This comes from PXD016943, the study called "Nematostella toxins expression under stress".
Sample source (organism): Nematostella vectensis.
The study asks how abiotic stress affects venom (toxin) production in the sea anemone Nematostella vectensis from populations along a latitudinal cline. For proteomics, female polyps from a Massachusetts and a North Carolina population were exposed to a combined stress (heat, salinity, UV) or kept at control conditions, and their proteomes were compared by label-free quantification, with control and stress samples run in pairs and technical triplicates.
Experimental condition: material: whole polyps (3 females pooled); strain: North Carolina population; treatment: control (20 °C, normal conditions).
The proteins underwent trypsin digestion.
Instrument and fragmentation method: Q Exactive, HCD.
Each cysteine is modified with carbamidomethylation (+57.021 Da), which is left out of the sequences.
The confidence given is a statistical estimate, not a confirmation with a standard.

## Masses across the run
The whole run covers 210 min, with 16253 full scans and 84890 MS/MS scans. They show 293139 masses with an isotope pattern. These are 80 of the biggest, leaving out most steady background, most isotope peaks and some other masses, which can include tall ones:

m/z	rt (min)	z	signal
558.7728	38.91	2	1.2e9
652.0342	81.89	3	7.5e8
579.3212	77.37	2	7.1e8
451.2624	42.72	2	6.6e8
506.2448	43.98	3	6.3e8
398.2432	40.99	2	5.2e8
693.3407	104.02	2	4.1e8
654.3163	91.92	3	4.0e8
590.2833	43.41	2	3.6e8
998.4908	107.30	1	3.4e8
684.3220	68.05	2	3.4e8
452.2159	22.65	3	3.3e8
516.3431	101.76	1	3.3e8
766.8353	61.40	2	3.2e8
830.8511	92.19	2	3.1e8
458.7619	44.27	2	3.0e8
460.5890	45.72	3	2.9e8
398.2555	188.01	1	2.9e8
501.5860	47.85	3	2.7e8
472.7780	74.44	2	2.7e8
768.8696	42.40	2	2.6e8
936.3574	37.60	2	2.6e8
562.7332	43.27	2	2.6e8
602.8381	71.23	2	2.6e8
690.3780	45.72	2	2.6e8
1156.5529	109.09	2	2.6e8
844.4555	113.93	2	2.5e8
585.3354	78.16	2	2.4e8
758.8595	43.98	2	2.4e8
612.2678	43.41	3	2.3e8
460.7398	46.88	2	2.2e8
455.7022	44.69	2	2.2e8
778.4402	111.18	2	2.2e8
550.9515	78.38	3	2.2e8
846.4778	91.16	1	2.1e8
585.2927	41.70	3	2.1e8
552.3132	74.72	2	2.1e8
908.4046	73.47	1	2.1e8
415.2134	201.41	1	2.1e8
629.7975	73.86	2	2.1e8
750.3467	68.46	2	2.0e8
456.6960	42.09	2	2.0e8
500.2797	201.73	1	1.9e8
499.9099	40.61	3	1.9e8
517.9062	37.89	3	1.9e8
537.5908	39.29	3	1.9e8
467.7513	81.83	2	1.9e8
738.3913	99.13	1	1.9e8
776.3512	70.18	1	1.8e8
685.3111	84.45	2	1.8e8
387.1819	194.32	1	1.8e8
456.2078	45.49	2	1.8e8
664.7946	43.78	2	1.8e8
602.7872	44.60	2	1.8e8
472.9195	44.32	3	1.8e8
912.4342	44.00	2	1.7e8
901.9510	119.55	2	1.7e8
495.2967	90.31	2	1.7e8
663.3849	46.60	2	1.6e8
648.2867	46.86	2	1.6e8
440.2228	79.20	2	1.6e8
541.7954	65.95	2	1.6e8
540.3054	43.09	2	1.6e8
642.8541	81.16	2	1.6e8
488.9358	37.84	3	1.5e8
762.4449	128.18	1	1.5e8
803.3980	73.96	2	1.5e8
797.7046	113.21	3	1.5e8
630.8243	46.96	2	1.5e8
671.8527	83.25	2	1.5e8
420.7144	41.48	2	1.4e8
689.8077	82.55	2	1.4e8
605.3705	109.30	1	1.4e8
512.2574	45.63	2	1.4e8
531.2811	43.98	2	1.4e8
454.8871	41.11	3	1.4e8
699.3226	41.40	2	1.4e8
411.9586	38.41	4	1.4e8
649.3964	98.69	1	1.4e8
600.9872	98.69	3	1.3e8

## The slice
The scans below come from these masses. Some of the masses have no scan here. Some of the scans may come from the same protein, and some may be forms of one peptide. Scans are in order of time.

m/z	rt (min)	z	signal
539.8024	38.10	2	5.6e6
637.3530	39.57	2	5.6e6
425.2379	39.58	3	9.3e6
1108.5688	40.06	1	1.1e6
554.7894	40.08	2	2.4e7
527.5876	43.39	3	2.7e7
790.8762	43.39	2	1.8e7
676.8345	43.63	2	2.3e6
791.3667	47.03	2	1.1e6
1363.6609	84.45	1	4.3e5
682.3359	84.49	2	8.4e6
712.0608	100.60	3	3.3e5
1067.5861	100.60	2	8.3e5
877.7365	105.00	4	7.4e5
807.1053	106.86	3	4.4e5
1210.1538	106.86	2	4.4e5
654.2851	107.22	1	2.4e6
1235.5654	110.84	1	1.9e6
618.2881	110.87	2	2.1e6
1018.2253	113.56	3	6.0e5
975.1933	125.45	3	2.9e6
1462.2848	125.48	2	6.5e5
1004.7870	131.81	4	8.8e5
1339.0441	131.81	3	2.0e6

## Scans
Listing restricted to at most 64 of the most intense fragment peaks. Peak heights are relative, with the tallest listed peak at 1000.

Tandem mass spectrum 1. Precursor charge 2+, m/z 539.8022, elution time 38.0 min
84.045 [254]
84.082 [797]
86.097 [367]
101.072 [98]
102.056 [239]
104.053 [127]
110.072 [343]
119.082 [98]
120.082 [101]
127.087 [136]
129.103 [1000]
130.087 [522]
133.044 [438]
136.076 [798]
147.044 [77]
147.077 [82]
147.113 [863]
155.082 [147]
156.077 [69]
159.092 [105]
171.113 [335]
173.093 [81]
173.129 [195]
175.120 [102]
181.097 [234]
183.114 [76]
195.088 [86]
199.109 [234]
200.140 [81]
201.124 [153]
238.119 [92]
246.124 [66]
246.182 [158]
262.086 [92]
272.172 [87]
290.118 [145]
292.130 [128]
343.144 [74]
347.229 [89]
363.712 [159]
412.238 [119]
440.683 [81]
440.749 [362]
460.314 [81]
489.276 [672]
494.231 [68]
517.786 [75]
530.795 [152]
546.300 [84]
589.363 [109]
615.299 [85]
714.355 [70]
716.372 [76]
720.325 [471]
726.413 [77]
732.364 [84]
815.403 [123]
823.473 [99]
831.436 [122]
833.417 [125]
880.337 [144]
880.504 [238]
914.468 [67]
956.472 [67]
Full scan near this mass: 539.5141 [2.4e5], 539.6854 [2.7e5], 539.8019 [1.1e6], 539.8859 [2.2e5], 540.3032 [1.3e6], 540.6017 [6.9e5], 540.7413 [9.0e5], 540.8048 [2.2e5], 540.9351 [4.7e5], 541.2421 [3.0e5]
First choice: TPGPHELTVK, 99%
From: Calponin-homology (CH) domain-containing protein (NEMVEDRAFT_v1g239614, A7RNL3)
Fragment ions: 129.103 y1-H2O, 147.113 y1, 84.082 immonium K-NH3, 489.276 y9++, 130.087 y1-NH3, 86.097 immonium L/I, 440.749 y8++, 110.072 immonium H, 171.113 a2, 84.045 immonium E-H2O, 102.056 immonium E, 199.109 b2, 181.097 b2-H2O, 173.129 internal TV-CO, 363.712 y6++, 246.182 y2, 201.124 internal TV, 530.795 p-H2O++, 155.082 internal PG, 127.087 internal PG-CO, 833.417 b8, 815.403 b8-H2O, 412.238 y7++, 589.363 y5, 823.473 y7, 238.119 b3-H2O, 347.229 y3, 732.364 b7, 460.314 y4, 726.413 y6, 183.114 internal TV-H2O, 714.355 b7-H2O, 914.468 b9-H2O

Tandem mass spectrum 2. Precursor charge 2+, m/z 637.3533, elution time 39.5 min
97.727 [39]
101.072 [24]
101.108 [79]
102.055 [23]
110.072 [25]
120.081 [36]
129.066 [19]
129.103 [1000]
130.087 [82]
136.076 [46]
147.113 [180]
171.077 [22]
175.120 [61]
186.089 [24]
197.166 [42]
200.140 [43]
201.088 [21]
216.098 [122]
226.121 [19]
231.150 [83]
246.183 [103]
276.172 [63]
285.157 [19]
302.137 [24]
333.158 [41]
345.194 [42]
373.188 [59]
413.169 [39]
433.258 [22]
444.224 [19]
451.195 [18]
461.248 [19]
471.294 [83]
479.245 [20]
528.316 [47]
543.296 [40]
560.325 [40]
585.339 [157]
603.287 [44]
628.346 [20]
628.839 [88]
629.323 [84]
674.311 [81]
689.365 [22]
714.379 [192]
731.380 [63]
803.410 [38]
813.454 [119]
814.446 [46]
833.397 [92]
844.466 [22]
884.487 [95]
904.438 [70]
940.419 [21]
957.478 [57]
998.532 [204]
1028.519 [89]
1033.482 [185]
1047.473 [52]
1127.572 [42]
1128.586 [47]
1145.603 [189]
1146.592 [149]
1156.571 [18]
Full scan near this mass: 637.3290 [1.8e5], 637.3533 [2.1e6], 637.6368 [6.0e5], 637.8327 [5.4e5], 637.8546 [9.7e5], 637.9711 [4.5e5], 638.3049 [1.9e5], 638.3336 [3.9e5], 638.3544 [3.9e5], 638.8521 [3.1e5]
First choice: KFNAVEGGPGAVK, 99%
From: Calponin-homology (CH) domain-containing protein (NEMVEDRAFT_v1g239614, A7RNL3)
Fragment ions: 129.103 y1-H2O, 998.532 y11, 714.379 y8, 1145.603 y12, 147.113 y1, 585.339 y7, 813.454 y9, 246.183 y2, 884.487 y10, 1028.519 b11, 628.839 p-NH3++, 471.294 y5, 130.087 y1-NH3, 101.108 a1, 276.172 b2, 373.188 b3-NH3, 957.478 b10, 1128.586 y12-NH3, 528.316 y6, 333.158 internal FNA, 560.325 b5, 543.296 b5-NH3, 803.410 b8, 120.081 immonium F, 101.072 internal GA-CO, 186.089 internal NA, 102.055 immonium E, 433.258 a4, 689.365 b6, 479.245 b10++, 628.346 p-H2O++, 461.248 b4, 129.066 internal GA, 226.121 internal PGA, 444.224 b4-NH3, 285.157 internal NAV

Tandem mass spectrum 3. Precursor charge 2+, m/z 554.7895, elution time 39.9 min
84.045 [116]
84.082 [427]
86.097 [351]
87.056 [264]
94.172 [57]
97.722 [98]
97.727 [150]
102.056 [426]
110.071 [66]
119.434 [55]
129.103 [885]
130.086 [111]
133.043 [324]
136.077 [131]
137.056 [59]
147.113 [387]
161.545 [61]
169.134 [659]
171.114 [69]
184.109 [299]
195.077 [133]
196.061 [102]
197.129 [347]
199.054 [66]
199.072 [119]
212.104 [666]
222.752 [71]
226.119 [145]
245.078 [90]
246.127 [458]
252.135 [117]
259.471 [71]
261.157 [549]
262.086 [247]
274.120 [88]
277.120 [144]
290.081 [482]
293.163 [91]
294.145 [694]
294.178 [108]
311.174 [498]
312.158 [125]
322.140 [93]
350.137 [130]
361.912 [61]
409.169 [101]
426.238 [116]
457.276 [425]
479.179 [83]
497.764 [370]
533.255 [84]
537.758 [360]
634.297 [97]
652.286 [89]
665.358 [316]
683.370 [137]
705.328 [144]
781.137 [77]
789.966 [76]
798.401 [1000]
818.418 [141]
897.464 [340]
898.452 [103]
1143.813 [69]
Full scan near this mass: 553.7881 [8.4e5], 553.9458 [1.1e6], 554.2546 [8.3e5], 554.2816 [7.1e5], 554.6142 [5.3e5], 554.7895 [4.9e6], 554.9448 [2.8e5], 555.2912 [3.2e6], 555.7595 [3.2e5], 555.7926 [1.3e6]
First choice: NPVDEPPVNK, 99%
From: Calponin-homology (CH) domain-containing protein (NEMVEDRAFT_v1g239614, A7RNL3)
Fragment ions: 798.401 y7, 129.103 y1-H2O, 294.145 b3-NH3, 212.104 b2, 169.134 internal PV-CO, 261.157 y2, 311.174 b3, 84.082 immonium K-NH3, 102.056 immonium E, 457.276 y4, 147.113 y1, 497.764 y9++, 197.129 internal PV, 897.464 y8, 665.358 y6-H2O, 184.109 a2, 87.056 a1, 683.370 y6, 195.077 b2-NH3, 312.158 internal PVD, 84.045 immonium E-H2O, 130.086 y1-NH3, 409.169 b4-NH3, 293.163 b3-H2O, 245.078 internal DE, 652.286 b6

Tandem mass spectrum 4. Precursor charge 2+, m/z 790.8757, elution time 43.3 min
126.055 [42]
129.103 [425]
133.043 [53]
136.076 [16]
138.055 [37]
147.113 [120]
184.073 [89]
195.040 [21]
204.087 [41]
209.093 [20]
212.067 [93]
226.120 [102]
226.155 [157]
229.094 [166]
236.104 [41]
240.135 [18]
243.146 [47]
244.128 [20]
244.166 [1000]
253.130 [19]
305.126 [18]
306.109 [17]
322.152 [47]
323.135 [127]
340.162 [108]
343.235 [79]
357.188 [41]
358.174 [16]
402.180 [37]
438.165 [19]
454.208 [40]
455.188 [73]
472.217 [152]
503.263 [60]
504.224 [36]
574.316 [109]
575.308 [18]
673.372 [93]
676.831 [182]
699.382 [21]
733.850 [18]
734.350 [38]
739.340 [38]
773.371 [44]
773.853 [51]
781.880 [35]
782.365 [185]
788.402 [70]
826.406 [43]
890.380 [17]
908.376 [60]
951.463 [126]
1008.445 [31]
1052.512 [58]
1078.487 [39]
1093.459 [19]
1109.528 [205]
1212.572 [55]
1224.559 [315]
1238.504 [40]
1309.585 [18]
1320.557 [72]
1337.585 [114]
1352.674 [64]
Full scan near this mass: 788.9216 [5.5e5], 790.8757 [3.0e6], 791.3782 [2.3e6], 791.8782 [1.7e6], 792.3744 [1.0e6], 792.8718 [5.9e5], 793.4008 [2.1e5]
First choice: NNKDGTYDVACVPK, 99%
From: Calponin-homology (CH) domain-containing protein (NEMVEDRAFT_v1g239614, A7RNL3)
Fragment ions: 244.166 y2, 129.103 y1-H2O, 1224.559 y11, 1109.528 y10, 782.365 p-NH3++, 676.831 y12++, 229.094 b2, 226.155 y2-H2O, 472.217 b4, 951.463 y8, 147.113 y1, 1337.585 b12, 340.162 b3-NH3, 673.372 y6, 212.067 b2-NH3, 343.235 y3, 455.188 b4-NH3, 1320.557 b12-NH3, 788.402 y7, 908.376 b8, 503.263 y4, 1052.512 y9, 133.043 immonium C(cam), 243.146 internal NK, 357.188 b3, 454.208 b4-H2O, 1238.504 b11, 1078.487 b10, 504.224 b9++, 244.128 internal KD, 733.850 y13++, 1309.585 a12, 358.174 internal NKD, 136.076 immonium Y

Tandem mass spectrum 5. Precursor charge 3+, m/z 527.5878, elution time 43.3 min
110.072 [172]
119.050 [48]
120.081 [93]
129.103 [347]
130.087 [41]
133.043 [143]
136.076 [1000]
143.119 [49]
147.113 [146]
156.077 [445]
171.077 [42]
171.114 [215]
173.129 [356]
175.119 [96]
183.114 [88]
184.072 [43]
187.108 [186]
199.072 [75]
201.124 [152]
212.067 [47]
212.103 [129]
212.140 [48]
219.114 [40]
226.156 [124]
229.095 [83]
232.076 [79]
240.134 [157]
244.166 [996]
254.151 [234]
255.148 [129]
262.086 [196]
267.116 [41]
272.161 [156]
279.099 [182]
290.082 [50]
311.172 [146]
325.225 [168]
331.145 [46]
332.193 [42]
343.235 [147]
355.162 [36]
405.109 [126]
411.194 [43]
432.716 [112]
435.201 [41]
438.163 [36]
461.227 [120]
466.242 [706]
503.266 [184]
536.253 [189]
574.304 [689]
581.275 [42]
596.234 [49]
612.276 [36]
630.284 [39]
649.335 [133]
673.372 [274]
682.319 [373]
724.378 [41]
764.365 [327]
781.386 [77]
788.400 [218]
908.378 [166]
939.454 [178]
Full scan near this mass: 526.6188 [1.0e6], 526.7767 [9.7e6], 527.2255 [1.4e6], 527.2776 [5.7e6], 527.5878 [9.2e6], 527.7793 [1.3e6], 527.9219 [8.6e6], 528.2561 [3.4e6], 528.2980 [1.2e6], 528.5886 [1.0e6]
Same neutral mass as scan 4, at another charge and at about the same time. Shared peaks include that scan's b2, b8, y1, y2, y3, y4, y6 and y7.
First choice: NNKDGTYDVACVPK, 99%
From: Calponin-homology (CH) domain-containing protein (NEMVEDRAFT_v1g239614, A7RNL3)
Fragment ions: 136.076 immonium Y, 244.166 y2, 574.304 y5, 129.103 y1-H2O, 673.372 y6, 788.400 y7, 503.266 y4, 325.225 y3-H2O, 908.378 b8, 343.235 y3, 147.113 y1, 133.043 immonium C(cam), 226.156 y2-H2O, 229.095 b2, 212.067 b2-NH3, 331.145 internal VAC, 130.087 y1-NH3, 630.284 b6, 612.276 b6-H2O

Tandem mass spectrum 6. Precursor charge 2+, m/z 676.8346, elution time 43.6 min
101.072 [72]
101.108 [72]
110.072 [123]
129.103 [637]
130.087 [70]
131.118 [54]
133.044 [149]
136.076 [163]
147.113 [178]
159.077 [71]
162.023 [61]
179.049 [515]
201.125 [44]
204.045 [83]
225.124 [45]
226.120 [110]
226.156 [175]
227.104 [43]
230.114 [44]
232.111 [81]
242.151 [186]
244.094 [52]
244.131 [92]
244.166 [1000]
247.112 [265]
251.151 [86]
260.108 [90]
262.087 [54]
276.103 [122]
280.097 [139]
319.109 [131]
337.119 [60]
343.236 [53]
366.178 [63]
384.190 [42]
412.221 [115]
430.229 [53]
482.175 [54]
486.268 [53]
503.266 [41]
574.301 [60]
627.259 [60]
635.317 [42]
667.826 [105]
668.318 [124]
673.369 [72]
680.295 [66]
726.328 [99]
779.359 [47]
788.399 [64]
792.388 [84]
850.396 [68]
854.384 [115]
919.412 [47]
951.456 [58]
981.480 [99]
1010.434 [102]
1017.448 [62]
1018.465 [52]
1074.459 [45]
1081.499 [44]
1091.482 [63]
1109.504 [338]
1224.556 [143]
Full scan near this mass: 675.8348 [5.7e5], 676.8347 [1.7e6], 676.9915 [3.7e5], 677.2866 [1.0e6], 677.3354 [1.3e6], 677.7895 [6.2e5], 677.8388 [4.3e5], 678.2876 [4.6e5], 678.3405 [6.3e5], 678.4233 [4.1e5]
Against scan 4, this peptide measures about 228.08 Da lighter. The peaks in common include scan 4's y1, y2, y3, y4, y6, y7, y8 and y11. Shifted by that mass: scan 4's b4 to 244.131 (b2 here), b8 to 680.295 (b6 here), b10 to 850.396 (b8 here), b11 to 1010.434 (b9 here), b12 to 1109.504 (b10 here).
First choice: KDGTYDVACVPK, 99%
From: Calponin-homology (CH) domain-containing protein (NEMVEDRAFT_v1g239614, A7RNL3)
Fragment ions: 244.166 y2, 129.103 y1-H2O, 1109.504 b10, 147.113 y1, 226.156 y2-H2O, 136.076 immonium Y, 133.044 immonium C(cam), 1224.556 y11, 668.318 p-NH3++, 226.120 b2-H2O, 667.826 p-H2O++, 1010.434 b9, 244.131 b2, 260.108 internal CV, 232.111 internal CV-CO, 101.108 a1, 673.369 y6, 159.077 internal GT, 130.087 y1-NH3, 850.396 b8, 680.295 b6, 788.399 y7, 1091.482 b10-H2O, 574.301 y5, 951.456 y8, 343.236 y3, 779.359 b7, 1081.499 a10, 227.104 b2-NH3, 384.190 b4-H2O, 503.266 y4

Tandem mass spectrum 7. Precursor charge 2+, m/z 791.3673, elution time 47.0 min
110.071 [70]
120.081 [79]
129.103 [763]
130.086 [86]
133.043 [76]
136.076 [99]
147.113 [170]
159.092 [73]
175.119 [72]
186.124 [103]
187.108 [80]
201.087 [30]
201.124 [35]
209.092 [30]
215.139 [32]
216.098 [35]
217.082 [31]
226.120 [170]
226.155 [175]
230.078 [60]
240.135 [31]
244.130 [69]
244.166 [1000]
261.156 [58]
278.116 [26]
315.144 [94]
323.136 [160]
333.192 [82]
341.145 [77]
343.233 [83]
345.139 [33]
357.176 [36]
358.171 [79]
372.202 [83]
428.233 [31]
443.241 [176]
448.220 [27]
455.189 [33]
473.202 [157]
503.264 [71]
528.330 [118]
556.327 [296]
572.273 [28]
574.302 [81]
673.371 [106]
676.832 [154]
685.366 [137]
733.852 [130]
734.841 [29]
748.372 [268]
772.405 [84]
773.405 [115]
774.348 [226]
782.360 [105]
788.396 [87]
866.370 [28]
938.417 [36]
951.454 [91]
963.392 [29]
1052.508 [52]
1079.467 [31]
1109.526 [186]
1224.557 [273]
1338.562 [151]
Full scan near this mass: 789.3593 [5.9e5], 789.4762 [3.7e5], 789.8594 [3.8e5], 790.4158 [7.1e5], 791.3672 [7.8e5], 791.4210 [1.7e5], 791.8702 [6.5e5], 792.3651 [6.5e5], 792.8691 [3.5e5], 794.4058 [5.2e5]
Relative to scan 5, the neutral mass is about 0.98 Da heavier. The peaks in common include that scan's y1, y2, y3, y4, y5, y6 and y7. Shifted by that mass: scan 5's b2 to 230.078.
First choice: N[Deamidated]NKDGTYDVACVPK, 90% / NN[Deamidated]KDGTYDVACVPK, 10%
From: Calponin-homology (CH) domain-containing protein (NEMVEDRAFT_v1g239614, A7RNL3)
Fragment ions for the leading candidate: 244.166 y2, 129.103 y1-H2O, 1224.557 y11, 1109.526 y10, 226.155 y2-H2O, 147.113 y1, 473.202 b4, 676.832 y12++, 1338.562 b12, 733.852 y13++, 673.371 y6, 782.360 p-H2O++, 136.076 immonium Y, 951.454 y8, 788.396 y7, 130.086 y1-NH3, 343.233 y3, 574.302 y5, 358.171 b3, 341.145 b3-NH3, 133.043 immonium C(cam), 503.264 y4, 244.130 internal KD, 230.078 b2, 1052.508 y9, 455.189 b8++, 1079.467 b10

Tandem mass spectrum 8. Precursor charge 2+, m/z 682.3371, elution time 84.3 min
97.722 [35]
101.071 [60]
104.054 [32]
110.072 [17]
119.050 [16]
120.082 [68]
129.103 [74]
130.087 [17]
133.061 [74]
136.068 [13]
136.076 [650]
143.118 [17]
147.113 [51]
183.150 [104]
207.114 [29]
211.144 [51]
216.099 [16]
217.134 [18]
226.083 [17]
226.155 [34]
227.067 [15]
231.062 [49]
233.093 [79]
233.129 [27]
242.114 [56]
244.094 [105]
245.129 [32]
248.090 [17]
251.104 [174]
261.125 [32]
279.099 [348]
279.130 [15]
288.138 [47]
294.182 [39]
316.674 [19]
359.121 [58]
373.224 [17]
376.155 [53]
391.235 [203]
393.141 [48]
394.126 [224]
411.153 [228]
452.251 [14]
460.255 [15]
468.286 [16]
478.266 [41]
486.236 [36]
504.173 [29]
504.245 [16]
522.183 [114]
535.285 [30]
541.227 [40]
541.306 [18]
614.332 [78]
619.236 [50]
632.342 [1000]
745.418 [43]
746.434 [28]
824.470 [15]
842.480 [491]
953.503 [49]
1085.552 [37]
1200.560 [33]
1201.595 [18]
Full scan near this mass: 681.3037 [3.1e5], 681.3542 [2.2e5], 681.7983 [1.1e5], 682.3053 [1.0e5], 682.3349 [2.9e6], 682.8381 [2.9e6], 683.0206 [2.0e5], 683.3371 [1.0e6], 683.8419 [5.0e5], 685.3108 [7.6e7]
First choice: YDDQPIPGSPFK, 99%
From: Calponin-homology (CH) domain-containing protein (NEMVEDRAFT_v1g239614, A7RNL3)
Fragment ions: 632.342 y6, 136.076 immonium Y, 842.480 y8, 279.099 b2, 394.126 b3, 391.235 y3, 251.104 a2, 522.183 b4, 244.094 internal DQ, 183.150 internal PI-CO, 614.332 y6-H2O, 129.103 y1-H2O, 120.082 immonium F, 101.071 immonium Q, 359.121 internal DDQ, 242.114 internal PGS, 211.144 internal PI, 147.113 y1, 619.236 b5, 231.062 internal DD, 953.503 y9-NH3, 745.418 y7, 478.266 y4, 294.182 y2, 486.236 internal PGSPF, 245.129 internal PF, 535.285 y5, 504.173 b4-H2O, 316.674 y6++, 217.134 internal PF-CO, 373.224 y3-H2O, 130.087 y1-NH3, 216.099 internal DQ-CO, 824.470 y8-H2O, 460.255 y4-H2O, 452.251 internal PIPGS

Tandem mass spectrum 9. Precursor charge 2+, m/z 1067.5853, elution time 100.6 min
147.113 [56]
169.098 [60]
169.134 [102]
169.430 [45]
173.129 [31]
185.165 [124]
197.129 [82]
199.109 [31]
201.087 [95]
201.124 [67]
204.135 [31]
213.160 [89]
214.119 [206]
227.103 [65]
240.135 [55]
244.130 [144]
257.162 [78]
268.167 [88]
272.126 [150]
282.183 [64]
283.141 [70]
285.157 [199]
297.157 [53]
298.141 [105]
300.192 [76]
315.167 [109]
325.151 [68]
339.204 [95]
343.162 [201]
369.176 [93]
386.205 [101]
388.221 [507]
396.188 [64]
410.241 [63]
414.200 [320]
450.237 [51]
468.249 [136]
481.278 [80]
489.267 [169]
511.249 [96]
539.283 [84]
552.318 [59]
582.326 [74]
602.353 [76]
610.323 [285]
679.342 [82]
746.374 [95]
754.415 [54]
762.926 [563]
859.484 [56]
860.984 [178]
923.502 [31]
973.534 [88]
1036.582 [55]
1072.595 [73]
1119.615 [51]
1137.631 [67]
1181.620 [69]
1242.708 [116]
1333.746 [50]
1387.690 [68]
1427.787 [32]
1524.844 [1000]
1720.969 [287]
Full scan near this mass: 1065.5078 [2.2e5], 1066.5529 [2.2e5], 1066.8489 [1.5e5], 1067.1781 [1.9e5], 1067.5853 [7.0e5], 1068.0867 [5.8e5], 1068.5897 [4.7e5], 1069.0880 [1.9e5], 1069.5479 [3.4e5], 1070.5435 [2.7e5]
First choice: AAAAEPVPGQGLVNGSLLTPSGK, 99%
From: Calponin-homology (CH) domain-containing protein (NEMVEDRAFT_v1g239614, A7RNL3)
Fragment ions: 1524.844 y16, 762.926 y16++, 388.221 y4, 414.200 b5, 1720.969 y18, 610.323 b7, 214.119 b3, 343.162 internal AAAE, 285.157 b4, 860.984 y18++, 489.267 y5, 272.126 internal AAE, 185.165 internal LV-CO, 1242.708 y13, 298.141 internal AEP, 169.134 internal PV-CO, 386.205 a5, 511.249 b6, 201.087 internal AE, 369.176 internal AAEP, 213.160 internal LV, 973.534 y10, 197.129 internal PV, 257.162 a4, 602.353 y6, 582.326 a7, 1072.595 y11, 283.141 internal PGQ, 201.124 internal SL, 227.103 internal EP, 396.188 b5-H2O, 552.318 internal PGQGLV, 859.484 y9, 147.113 y1, 754.415 y16-NH3++, 1427.787 y15, 173.129 internal SL-CO, 199.109 internal TP, 204.135 y2

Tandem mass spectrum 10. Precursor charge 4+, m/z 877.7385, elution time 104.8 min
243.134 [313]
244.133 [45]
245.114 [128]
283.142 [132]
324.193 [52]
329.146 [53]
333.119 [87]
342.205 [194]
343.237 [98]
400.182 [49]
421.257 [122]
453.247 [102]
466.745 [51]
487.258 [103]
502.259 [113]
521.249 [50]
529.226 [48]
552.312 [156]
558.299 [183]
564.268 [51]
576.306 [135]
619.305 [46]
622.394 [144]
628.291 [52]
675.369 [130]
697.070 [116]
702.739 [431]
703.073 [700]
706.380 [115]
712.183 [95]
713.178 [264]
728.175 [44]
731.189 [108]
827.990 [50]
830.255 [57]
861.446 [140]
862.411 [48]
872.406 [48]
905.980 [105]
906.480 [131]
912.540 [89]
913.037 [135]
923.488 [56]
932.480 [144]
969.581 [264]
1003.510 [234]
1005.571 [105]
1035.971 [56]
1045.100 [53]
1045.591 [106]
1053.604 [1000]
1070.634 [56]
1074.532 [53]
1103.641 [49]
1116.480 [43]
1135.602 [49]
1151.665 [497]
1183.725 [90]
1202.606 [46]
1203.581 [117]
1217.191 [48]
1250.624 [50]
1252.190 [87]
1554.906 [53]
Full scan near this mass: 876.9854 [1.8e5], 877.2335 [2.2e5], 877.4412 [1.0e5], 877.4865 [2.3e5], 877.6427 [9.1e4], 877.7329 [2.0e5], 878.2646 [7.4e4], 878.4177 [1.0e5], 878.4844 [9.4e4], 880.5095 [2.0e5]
First choice: ELVYAVDAAAAEPVPGQGLVNGSLLTPSGKKEPVK as its M+3 isotope, 90%
From: Calponin-homology (CH) domain-containing protein (NEMVEDRAFT_v1g239614, A7RNL3)
Fragment ions: 1053.604 y21++, 703.073 y21+++ M+1, 1151.665 y23++, 702.739 y21+++, 243.134 b2, 969.581 y9, 1003.510 b10, 342.205 b3, 558.299 b5-H2O, 932.480 b9, 861.446 b8, 576.306 b5, 913.037 y18++ M+1, 283.142 internal PGQ, 675.369 b6, 1203.581 b12, 487.258 b4-H2O, 453.247 internal PGQGL, 343.237 y3, 1183.725 y11, 912.540 y18++, 1070.634 y10, 1045.100 y21-NH3++, 1074.532 b11, 329.146 internal DAAA, 1554.906 y15, 324.193 b3-H2O

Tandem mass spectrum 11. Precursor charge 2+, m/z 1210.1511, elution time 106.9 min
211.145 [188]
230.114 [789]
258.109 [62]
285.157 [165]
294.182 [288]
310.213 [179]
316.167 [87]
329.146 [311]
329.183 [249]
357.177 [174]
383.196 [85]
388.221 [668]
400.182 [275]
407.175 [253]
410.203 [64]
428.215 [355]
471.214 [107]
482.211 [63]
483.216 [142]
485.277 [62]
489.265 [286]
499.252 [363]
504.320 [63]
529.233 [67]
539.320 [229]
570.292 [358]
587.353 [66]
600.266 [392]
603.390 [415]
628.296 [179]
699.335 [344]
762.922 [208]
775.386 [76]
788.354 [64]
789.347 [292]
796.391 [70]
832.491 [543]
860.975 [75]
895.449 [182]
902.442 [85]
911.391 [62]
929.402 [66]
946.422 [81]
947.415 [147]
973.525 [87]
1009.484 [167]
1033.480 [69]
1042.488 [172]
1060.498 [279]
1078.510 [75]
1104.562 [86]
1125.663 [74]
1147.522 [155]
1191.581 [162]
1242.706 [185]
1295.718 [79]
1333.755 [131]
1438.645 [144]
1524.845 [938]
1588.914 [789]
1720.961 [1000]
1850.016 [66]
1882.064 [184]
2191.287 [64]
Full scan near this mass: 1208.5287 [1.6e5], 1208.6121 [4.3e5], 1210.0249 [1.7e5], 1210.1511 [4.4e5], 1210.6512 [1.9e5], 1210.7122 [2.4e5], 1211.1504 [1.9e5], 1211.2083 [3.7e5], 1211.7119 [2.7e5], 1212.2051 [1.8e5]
Compared with scan 9, this peptide measures about 285.13 Da heavier. Recurring here: scan 9's y4, y5, y10, y13, y16, y16++, y18 and y18++. Shifted by that mass: that scan's b3 to 499.252 (b6 here), b4 to 570.292 (b7 here), b5 to 699.335 (b8 here), b6 to 796.391 (b9 here), b7 to 895.449 (b10 here).
First choice: AVDAAAAEPVPGQGLVNGSLLTPSGK, 90%
From: Calponin-homology (CH) domain-containing protein (NEMVEDRAFT_v1g239614, A7RNL3)
Fragment ions: 1720.961 y18, 1524.845 y16, 388.221 y4, 499.252 b6, 570.292 b7, 428.215 b5, 699.335 b8, 329.146 internal DAAA, 294.182 internal PVP, 489.265 y5, 329.183 a4, 762.922 y16++, 1242.706 y13, 895.449 b10, 357.177 b4, 285.157 internal AAAA, 973.525 y10, 860.975 y18++, 796.391 b9, 1850.016 y19, 410.203 b5-H2O, 258.109 internal DAA

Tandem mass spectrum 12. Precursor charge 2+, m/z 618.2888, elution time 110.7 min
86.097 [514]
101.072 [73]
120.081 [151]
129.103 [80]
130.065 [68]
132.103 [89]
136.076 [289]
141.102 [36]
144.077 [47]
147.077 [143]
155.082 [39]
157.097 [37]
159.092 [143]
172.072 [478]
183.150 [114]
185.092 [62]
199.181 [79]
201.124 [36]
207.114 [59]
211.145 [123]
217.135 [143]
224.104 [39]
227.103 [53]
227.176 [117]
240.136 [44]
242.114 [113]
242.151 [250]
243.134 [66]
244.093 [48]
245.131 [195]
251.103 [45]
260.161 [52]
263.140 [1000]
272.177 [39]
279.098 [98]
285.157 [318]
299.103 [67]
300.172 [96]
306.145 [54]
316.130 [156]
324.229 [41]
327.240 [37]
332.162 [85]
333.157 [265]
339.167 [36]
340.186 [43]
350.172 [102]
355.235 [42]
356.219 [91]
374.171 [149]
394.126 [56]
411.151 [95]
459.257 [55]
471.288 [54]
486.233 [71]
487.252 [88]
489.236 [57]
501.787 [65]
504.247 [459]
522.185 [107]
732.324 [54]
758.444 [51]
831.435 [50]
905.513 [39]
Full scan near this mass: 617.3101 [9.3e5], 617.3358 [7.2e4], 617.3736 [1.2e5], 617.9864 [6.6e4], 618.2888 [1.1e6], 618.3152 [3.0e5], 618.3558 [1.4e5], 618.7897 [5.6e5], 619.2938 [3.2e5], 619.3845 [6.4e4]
Relative to scan 8, the neutral mass is about 128.10 Da lighter. Shared peaks include that scan's b2, b3 and b4. Shifted by that mass: that scan's y3 to 263.140 (y2 here), y4 to 350.172 (y3 here), y6 to 504.247 (y5 here).
First choice: YDDQPIPGSPF, 99%
From: Calponin-homology (CH) domain-containing protein (NEMVEDRAFT_v1g239614, A7RNL3)
Fragment ions: 263.140 y2, 86.097 immonium L/I, 504.247 y5, 136.076 immonium Y, 245.131 y2-H2O, 120.081 immonium F, 242.114 internal PGS, 522.185 b4, 350.172 y3, 279.098 b2, 332.162 y3-H2O, 101.072 immonium Q, 486.233 y5-H2O, 394.126 b3, 732.324 b6, 251.103 a2, 224.104 internal PGS-H2O, 339.167 internal PGSP

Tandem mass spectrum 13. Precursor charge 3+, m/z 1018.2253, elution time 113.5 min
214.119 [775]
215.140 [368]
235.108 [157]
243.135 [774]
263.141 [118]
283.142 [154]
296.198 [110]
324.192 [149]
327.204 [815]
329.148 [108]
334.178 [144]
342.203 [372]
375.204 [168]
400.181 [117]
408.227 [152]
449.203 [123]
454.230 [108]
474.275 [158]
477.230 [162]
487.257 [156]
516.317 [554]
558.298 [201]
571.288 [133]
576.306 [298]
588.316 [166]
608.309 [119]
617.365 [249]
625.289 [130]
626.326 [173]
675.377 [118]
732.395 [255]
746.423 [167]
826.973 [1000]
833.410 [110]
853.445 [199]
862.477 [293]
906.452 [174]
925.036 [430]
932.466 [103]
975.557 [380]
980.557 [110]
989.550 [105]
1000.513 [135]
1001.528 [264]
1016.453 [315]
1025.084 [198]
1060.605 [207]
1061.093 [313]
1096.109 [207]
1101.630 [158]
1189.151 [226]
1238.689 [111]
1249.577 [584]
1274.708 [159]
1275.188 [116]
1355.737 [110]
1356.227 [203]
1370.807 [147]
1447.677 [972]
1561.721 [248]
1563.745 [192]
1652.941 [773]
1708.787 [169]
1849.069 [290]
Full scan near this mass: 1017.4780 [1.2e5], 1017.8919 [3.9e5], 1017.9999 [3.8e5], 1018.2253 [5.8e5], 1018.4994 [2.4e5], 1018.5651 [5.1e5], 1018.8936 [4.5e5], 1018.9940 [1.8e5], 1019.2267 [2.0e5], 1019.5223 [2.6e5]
First choice: ELVYAVDAAAAEPVPGQGLVNGSLLTPSGKK as its M+1 isotope, 90%
From: Calponin-homology (CH) domain-containing protein (NEMVEDRAFT_v1g239614, A7RNL3)
Fragment ions: 826.973 y17++, 327.204 internal LVN, 214.119 internal VN, 243.135 b2, 1652.941 y17, 516.317 y5, 925.036 y19++, 342.203 b3, 215.140 a2, 576.306 b5, 1849.069 y19, 617.365 y6, 1189.151 y25++, 1060.605 y22++, 1096.109 y23++, 1356.227 y28++ M+1, 558.298 b5-H2O, 1025.084 y21++, 1101.630 y11, 235.108 internal YA, 487.257 b4-H2O, 283.142 internal PGQ, 324.192 b3-H2O, 1370.807 y14, 334.178 internal VYA, 449.203 internal YAVD, 263.141 internal VY, 675.377 b6, 1238.689 y26++, 1355.737 y28++, 980.557 y20-H2O++, 329.148 internal DAAA, 989.550 y20++, 932.466 b9

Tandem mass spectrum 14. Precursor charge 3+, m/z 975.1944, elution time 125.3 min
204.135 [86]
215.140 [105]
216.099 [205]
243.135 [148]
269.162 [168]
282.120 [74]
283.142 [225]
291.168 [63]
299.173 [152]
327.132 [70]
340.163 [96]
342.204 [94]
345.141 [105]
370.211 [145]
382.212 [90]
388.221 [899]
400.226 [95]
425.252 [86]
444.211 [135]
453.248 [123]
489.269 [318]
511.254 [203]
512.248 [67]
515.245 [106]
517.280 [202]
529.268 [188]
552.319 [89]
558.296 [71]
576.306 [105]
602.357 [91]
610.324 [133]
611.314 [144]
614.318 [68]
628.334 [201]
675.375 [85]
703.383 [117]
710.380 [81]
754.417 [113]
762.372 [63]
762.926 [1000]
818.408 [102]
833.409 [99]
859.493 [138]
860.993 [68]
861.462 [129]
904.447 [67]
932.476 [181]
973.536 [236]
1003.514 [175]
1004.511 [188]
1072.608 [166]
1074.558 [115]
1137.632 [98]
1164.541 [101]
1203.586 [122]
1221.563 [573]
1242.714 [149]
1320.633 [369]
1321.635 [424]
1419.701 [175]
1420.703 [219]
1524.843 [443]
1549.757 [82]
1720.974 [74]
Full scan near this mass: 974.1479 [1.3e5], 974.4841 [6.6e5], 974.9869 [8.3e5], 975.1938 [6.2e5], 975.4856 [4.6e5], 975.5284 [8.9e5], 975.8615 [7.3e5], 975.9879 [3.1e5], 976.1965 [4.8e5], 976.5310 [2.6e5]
Compared with scan 11, the neutral mass is about 504.27 Da heavier. Recurring here: that scan's y4, y5, y10, y13, y16, y16++, y18 and y18++. Shifted by that mass: scan 11's b5 to 932.476 (b9 here), b6 to 1003.514 (b10 here), b7 to 1074.558 (b11 here), b8 to 1203.586 (b12 here).
First choice: ELVYAVDAAAAEPVPGQGLVNGSLLTPSGK, 98%
From: Calponin-homology (CH) domain-containing protein (NEMVEDRAFT_v1g239614, A7RNL3)
Fragment ions: 762.926 y16++, 388.221 y4, 1524.843 y16, 489.269 y5, 973.536 y10, 283.142 internal PGQ, 1004.511 b10 M+1, 932.476 b9, 1003.514 b10, 1072.608 y11, 299.173 internal QGL, 1242.714 y13, 243.135 b2, 370.211 y4-H2O, 859.493 y9, 861.462 y27+++, 453.248 internal PGQGL, 1203.586 b12, 1074.558 b11, 754.417 y16-NH3++, 576.306 b5, 215.140 a2, 340.163 internal PGQG, 342.204 b3, 602.357 y6, 382.212 internal VPGQ, 552.319 internal PGQGLV, 204.135 y2, 675.375 b6, 1720.974 y18, 558.296 b5-H2O, 860.993 y18++, 291.168 y3

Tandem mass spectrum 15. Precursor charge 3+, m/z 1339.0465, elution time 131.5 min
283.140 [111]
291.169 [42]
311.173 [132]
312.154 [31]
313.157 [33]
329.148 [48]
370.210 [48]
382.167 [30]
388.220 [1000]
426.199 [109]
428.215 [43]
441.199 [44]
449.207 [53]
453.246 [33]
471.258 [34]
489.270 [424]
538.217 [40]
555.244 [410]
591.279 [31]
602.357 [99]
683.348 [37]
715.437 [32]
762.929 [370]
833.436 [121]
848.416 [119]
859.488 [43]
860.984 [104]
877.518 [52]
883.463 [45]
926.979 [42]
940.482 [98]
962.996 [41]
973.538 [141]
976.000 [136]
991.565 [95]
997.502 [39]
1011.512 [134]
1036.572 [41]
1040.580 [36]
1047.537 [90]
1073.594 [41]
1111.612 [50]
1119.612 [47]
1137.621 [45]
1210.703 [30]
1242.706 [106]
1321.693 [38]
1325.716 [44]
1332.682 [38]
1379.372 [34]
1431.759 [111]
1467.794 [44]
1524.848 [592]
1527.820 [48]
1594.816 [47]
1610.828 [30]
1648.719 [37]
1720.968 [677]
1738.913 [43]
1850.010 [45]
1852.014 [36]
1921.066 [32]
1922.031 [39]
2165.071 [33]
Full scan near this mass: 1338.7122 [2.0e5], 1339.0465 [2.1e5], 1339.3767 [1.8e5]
First choice: NPVDEPPVNKELVYAVDAAAAEPVPGQGLVNGSLLTPSGK as its M+2 isotope, 99%
From: Calponin-homology (CH) domain-containing protein (NEMVEDRAFT_v1g239614, A7RNL3)
Fragment ions: 388.220 y4, 1720.968 y18, 1524.848 y16, 489.270 y5, 555.244 b5, 762.929 y16++, 973.538 y10, 976.000 b18++, 1011.512 b19++, 311.173 b3, 833.436 b15++, 848.416 b8, 283.140 internal PGQ, 1431.759 b13, 426.199 b4, 1242.706 y13, 860.984 y18++, 602.357 y6, 940.482 b17++, 449.207 internal YAVD, 329.148 internal DAAA, 370.210 y4-H2O, 1594.816 b14, 1850.010 y19, 441.199 internal PVDE, 859.488 y9, 291.169 y3, 538.217 b5-NH3, 1332.682 b12, 471.258 y5-H2O, 453.246 internal PGQGL, 715.437 y7, 1921.066 y20

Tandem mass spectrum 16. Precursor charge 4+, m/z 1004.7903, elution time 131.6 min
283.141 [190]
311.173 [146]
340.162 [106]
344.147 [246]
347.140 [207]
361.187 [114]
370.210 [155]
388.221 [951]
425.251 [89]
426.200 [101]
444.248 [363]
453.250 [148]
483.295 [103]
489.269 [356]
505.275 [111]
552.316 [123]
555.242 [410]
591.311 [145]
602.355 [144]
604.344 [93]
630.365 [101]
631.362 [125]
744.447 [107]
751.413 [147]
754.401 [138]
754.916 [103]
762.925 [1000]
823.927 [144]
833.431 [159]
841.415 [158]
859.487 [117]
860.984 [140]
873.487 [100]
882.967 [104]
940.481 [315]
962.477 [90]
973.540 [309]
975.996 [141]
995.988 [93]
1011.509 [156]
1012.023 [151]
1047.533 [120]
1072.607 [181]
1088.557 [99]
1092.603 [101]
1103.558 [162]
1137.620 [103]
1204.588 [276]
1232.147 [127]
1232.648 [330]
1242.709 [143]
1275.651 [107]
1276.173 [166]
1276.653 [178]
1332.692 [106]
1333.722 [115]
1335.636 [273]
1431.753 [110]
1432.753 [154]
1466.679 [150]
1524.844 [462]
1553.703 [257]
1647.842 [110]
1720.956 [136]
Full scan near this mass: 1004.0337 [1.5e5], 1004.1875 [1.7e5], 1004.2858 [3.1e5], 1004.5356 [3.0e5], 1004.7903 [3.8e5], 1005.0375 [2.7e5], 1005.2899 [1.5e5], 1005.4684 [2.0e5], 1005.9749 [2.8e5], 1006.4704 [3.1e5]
First choice: NPVDEPPVNKELVYAVDAAAAEPVPGQGLVNGSLLTPSGK as its M+3 isotope, 90%
From: Calponin-homology (CH) domain-containing protein (NEMVEDRAFT_v1g239614, A7RNL3)
Fragment ions: 762.925 y16++, 388.221 y4, 1524.844 y16, 555.242 b5, 489.269 y5, 940.481 b17++, 973.540 y10, 344.147 internal VDE, 283.141 internal PGQ, 1072.607 y11, 833.431 b15++, 1011.509 b19++, 370.210 y4-H2O, 1432.753 b13 M+1, 453.250 internal PGQGL, 311.173 b3, 602.355 y6, 1242.709 y13, 975.996 b18++, 860.984 y18++, 1720.956 y18, 552.316 internal PGQGLV, 859.487 y9, 1647.842 b15-H2O, 1431.753 b13, 340.162 internal PGQG, 1332.692 b12, 882.967 b16++, 426.200 b4

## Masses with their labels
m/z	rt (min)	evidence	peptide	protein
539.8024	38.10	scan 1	TPGPHELTVK	Calponin-homology (CH) domain-containing protein (A7RNL3)
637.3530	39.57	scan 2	KFNAVEGGPGAVK	Calponin-homology (CH) domain-containing protein (A7RNL3)
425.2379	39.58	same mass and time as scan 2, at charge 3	KFNAVEGGPGAVK	Calponin-homology (CH) domain-containing protein (A7RNL3)
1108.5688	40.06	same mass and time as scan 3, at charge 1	NPVDEPPVNK	Calponin-homology (CH) domain-containing protein (A7RNL3)
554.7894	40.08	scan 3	NPVDEPPVNK	Calponin-homology (CH) domain-containing protein (A7RNL3)
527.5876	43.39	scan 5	NNKDGTYDVACVPK	Calponin-homology (CH) domain-containing protein (A7RNL3)
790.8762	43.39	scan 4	NNKDGTYDVACVPK	Calponin-homology (CH) domain-containing protein (A7RNL3)
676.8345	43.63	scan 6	KDGTYDVACVPK	Calponin-homology (CH) domain-containing protein (A7RNL3)
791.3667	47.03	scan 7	N[Deamidated]NKDGTYDVACVPK (site uncertain)	Calponin-homology (CH) domain-containing protein (A7RNL3)
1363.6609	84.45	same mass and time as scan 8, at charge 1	YDDQPIPGSPFK	Calponin-homology (CH) domain-containing protein (A7RNL3)
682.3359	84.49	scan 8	YDDQPIPGSPFK	Calponin-homology (CH) domain-containing protein (A7RNL3)
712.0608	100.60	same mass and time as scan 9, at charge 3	AAAAEPVPGQGLVNGSLLTPSGK	Calponin-homology (CH) domain-containing protein (A7RNL3)
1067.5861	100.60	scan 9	AAAAEPVPGQGLVNGSLLTPSGK	Calponin-homology (CH) domain-containing protein (A7RNL3)
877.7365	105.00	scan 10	ELVYAVDAAAAEPVPGQGLVNGSLLTPSGKKEPVK as its M+3 isotope	Calponin-homology (CH) domain-containing protein (A7RNL3)
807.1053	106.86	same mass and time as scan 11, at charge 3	AVDAAAAEPVPGQGLVNGSLLTPSGK	Calponin-homology (CH) domain-containing protein (A7RNL3)
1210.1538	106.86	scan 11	AVDAAAAEPVPGQGLVNGSLLTPSGK	Calponin-homology (CH) domain-containing protein (A7RNL3)
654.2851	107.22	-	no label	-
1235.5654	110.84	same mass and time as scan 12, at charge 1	YDDQPIPGSPF	Calponin-homology (CH) domain-containing protein (A7RNL3)
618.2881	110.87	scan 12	YDDQPIPGSPF	Calponin-homology (CH) domain-containing protein (A7RNL3)
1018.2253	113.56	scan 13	ELVYAVDAAAAEPVPGQGLVNGSLLTPSGKK as its M+1 isotope	Calponin-homology (CH) domain-containing protein (A7RNL3)
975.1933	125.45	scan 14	ELVYAVDAAAAEPVPGQGLVNGSLLTPSGK	Calponin-homology (CH) domain-containing protein (A7RNL3)
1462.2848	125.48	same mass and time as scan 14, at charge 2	ELVYAVDAAAAEPVPGQGLVNGSLLTPSGK	Calponin-homology (CH) domain-containing protein (A7RNL3)
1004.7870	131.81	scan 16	NPVDEPPVNKELVYAVDAAAAEPVPGQGLVNGSLLTPSGK as its M+3 isotope	Calponin-homology (CH) domain-containing protein (A7RNL3)
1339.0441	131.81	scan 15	NPVDEPPVNKELVYAVDAAAAEPVPGQGLVNGSLLTPSGK as its M+2 isotope	Calponin-homology (CH) domain-containing protein (A7RNL3)

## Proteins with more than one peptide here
- Scans 1, 2, 3, 4, 5, 6, 7, 8, 9, 10, 11, 12, 13, 14, 15 and 16: 13 peptides of Calponin-homology (CH) domain-containing protein (NEMVEDRAFT_v1g239614, A7RNL3). These scans cover residues 1971-2015 and 2018-2065 of its 3367 residues.